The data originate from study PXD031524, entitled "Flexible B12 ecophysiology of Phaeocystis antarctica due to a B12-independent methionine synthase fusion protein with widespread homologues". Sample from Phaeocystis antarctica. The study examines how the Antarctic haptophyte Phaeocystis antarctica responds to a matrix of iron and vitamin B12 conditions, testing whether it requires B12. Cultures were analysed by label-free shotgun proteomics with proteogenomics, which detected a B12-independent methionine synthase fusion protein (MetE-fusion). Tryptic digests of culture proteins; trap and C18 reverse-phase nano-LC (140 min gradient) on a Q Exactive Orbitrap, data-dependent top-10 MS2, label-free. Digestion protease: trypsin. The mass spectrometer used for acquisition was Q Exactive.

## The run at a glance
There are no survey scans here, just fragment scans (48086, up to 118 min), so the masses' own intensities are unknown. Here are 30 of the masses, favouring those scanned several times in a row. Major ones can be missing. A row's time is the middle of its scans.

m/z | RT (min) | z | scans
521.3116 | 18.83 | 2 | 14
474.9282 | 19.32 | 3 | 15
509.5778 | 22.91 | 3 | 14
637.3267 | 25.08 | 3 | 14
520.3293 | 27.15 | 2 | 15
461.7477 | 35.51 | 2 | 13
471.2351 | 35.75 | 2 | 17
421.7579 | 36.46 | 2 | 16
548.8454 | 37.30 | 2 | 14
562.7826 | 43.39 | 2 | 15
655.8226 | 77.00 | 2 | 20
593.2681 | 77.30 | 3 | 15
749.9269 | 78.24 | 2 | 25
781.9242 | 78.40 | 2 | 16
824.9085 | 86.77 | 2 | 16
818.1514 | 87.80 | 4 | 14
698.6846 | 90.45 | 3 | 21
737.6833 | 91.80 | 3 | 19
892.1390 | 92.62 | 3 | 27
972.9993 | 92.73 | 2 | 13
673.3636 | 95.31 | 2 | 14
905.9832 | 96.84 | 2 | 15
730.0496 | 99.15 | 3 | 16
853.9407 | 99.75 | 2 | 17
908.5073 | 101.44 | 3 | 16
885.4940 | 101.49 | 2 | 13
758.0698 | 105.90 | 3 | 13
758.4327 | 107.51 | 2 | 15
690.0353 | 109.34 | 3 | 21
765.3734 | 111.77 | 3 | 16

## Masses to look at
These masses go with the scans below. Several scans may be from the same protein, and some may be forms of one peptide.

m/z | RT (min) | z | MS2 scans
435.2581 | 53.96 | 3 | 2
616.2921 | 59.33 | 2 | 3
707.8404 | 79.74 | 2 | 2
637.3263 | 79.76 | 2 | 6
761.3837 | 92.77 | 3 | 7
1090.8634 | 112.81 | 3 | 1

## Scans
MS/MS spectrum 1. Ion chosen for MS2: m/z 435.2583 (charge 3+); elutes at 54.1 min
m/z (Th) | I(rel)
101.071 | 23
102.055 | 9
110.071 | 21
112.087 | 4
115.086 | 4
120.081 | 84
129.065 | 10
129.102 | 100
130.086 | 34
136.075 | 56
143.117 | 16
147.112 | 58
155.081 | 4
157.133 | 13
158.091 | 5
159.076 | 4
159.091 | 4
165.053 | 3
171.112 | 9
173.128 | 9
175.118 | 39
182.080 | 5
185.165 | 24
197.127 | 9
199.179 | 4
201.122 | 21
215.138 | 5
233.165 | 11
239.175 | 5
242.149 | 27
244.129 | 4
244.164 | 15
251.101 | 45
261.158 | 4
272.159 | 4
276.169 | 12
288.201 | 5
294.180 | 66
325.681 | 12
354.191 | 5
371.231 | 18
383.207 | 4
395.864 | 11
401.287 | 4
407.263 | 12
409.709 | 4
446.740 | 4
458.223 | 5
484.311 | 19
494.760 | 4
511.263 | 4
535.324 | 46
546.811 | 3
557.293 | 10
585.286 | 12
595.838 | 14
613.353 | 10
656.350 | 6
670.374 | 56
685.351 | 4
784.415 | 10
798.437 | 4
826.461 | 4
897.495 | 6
Ions assigned:
147.112  y_1 +K
294.180  y_2 +F
407.263  y_3 +I
535.324  y_5 +GA
595.838  y_11^2
484.311  b_4
613.353  b_5 +E
670.374  b_6 +G
826.461  b_8 +VG
897.495  b_9 +A
129.102  y_1-18
130.086  y_1-17
276.169  y_2-18
185.165  a_2
101.071  GA-28 internal
129.065  GA internal
233.165  IF-28 internal
242.149  GAI internal
244.164  K(+28.03)D-28 internal
261.158  IF internal
272.159  K(+28.03)D internal
458.223  K(+28.03)DEG internal
102.055  imm(E)
120.081  imm(F)
Proposed peptide: IVK(+28.03)DEGVGAIFK
Match probability: 0.85
Source protein: ADP/ATP translocase (PANT1444_LOCUS9932, A0A7S0HHP4)

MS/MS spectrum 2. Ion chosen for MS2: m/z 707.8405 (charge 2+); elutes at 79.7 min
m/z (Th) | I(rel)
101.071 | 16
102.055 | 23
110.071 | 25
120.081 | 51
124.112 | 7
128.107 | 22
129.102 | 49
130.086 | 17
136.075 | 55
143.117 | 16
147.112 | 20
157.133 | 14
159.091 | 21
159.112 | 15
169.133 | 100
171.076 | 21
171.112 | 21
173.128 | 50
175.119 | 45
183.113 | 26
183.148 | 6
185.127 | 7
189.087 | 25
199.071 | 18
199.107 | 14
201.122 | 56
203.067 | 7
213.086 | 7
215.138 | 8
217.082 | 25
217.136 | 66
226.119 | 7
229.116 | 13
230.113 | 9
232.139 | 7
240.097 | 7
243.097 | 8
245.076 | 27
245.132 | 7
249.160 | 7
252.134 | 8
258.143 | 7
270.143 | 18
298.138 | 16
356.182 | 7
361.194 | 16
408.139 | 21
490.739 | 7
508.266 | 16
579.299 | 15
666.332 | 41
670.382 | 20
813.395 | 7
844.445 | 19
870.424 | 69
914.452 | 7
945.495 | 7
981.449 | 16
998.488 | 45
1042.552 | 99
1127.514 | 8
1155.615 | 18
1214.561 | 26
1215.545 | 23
Ions assigned:
175.119  y_1 +R
361.194  y_2 +W
508.266  y_3 +F
579.299  y_4 +A
666.332  y_5 +S
813.395  y_6 +F
870.424  y_7 +G
998.488  y_8 +Q
1127.514  y_9 +E
1214.561  y_10 +S
201.122  b_2 +VT
981.449  y_8-17
490.739  y_8-18^2
183.113  b_2-18
270.143  b_3-18
173.128  a_2
101.071  imm(Q)
102.055  imm(E)
120.081  imm(F)
159.091  imm(W)
Proposed peptide: VTSEQGFSAFWR
Match probability: 0.99
Source protein: ADP/ATP translocase (PANT1444_LOCUS9932, A0A7S0HHP4)

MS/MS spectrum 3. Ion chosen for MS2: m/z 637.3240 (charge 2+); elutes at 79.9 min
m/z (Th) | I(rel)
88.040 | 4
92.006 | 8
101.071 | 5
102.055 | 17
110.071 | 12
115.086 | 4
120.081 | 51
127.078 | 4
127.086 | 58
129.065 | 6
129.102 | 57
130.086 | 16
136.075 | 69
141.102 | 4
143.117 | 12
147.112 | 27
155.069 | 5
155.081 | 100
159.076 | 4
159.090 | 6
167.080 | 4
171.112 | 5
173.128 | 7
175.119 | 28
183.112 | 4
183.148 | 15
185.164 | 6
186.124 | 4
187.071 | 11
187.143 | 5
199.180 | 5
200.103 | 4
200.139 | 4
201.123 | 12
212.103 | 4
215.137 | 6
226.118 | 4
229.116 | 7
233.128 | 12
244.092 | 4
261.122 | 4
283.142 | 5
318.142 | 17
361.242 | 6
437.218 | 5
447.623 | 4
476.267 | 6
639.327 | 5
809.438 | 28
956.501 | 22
Ions assigned:
147.112  y_1 +K
361.242  y_3 +TL
476.267  y_4 +D
639.327  y_5 +Y
809.438  y_7 +GL
956.501  y_8 +F
155.081  b_2 +GP
318.142  b_3 +Y
129.102  y_1-18
130.086  y_1-17
127.086  a_2
143.117  GL-28 internal
171.112  GL internal
187.143  TL-28 internal
215.137  TL internal
233.128  PY-28 internal
261.122  PY internal
88.040  imm(D)
120.081  imm(F)
136.075  imm(Y)
Proposed peptide: GPYFGLYDTLK
Match probability: 0.99
Source protein: ADP/ATP translocase (PANT1444_LOCUS9932, A0A7S0HHP4)

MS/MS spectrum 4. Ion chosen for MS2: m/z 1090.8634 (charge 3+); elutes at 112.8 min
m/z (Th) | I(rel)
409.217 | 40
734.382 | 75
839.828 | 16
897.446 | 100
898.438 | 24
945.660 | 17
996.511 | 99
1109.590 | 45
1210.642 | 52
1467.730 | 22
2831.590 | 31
Ions assigned:
409.217  y_3 +YAR
734.382  y_6 +PLD
897.446  y_7 +Y
996.511  y_8 +V
1109.590  y_9 +I
1210.642  y_10 +T
Proposed peptide: SEFGAFFATNM(+15.99)ASGGLAGAGSLTIVYPLDYAR
Match probability: 0.60
Source protein: ADP/ATP translocase (PANT1444_LOCUS9932, A0A7S0HHP4), if the peptide is right

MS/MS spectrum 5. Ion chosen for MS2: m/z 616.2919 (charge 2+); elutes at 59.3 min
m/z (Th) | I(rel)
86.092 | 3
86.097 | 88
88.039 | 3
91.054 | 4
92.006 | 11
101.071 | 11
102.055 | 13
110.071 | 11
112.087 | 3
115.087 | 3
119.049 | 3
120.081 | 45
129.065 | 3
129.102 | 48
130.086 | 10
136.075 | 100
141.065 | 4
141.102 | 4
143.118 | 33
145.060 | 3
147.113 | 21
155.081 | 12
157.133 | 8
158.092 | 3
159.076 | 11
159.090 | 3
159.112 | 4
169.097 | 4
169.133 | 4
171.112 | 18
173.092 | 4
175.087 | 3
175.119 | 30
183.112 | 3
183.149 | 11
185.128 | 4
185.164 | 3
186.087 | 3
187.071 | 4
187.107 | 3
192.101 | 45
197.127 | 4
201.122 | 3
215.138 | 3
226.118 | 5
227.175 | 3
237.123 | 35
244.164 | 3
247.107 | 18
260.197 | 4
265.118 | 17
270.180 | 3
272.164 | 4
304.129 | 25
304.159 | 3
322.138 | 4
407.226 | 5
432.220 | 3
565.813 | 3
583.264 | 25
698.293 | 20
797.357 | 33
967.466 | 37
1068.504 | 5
Ions assigned:
175.119  y_1 +R
583.264  y_4 +C(+57.02)FT
698.293  y_5 +D
797.357  y_6 +V
967.466  y_8 +GI
1068.504  y_9 +T
265.118  b_2 +YT
322.138  b_3 +G
158.092  y_1-17
247.107  b_2-18
304.129  b_3-18
237.123  a_2
141.065  TG-18 internal
143.118  GI-28 internal
159.076  TG internal
171.112  GI internal
270.180  GIV internal
86.097  imm(L/I)
88.039  imm(D)
112.087  imm(R-17)
120.081  imm(F)
136.075  imm(Y)
Proposed peptide: YTGIVDC(+57.02)FTR
Match probability: 0.99
Source protein: ADP/ATP translocase (PANT1444_LOCUS9932, A0A7S0HHP4)

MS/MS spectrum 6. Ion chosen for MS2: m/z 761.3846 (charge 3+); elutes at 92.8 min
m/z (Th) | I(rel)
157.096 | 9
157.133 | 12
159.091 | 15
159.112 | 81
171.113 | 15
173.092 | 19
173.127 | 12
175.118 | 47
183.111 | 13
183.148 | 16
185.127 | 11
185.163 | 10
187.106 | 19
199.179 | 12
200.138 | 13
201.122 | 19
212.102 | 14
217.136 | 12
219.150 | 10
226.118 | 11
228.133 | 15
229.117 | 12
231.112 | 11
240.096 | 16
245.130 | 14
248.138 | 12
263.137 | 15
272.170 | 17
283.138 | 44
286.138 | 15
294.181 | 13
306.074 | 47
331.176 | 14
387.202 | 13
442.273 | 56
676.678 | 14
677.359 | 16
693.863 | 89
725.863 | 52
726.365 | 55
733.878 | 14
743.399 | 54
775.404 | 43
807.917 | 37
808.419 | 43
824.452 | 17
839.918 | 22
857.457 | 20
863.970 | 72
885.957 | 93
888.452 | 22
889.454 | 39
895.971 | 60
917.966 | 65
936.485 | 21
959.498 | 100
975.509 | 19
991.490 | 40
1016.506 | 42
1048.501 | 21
Ions assigned:
175.118  y_1 +R
272.170  y_2 +P
725.863  y_12^2
775.404  y_13^2 +V
839.918  y_14^2 +E
889.454  y_15^2 +V
917.966  y_16^2 +G
991.490  y_17^2 +F
173.092  b_2 +AT
693.863  y_12-64^2
743.399  y_13-64^2
807.917  y_14-64^2
857.457  y_15-64^2
959.498  y_17-64^2
283.138  b_3-18
286.138  GVE internal
726.365  y_12^2 13C
808.419  y_14-64^2 13C
Proposed peptide: ATQFGVEVPM(+15.99)EFGAFNIRPR
Match probability: 0.90
Source protein: Uncharacterized protein (PANT1444_LOCUS16418, A0A7S0F565)

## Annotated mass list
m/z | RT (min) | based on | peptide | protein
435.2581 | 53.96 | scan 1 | IVK(+28.03)DEGVGAIFK | ADP/ATP translocase (A0A7S0HHP4)
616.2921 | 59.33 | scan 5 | YTGIVDC(+57.02)FTR | ADP/ATP translocase (A0A7S0HHP4)
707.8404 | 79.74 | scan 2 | VTSEQGFSAFWR | ADP/ATP translocase (A0A7S0HHP4)
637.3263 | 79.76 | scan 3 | GPYFGLYDTLK | ADP/ATP translocase (A0A7S0HHP4)
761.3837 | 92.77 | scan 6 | ATQFGVEVPM(+15.99)EFGAFNIRPR | Uncharacterized protein (A0A7S0F565)
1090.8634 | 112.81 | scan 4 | SEFGAFFATNM(+15.99)ASGGLAGAGSLTIVYPLDYAR (uncertain) | ADP/ATP translocase (A0A7S0HHP4), if the peptide is right

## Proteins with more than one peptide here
- Scans 1, 2, 3 and 5: 4 peptides of ADP/ATP translocase (PANT1444_LOCUS9932, A0A7S0HHP4). These scans cover residues 101-122, 236-246 and 311-322 of its 349 residues. Scan 4 may belong here too.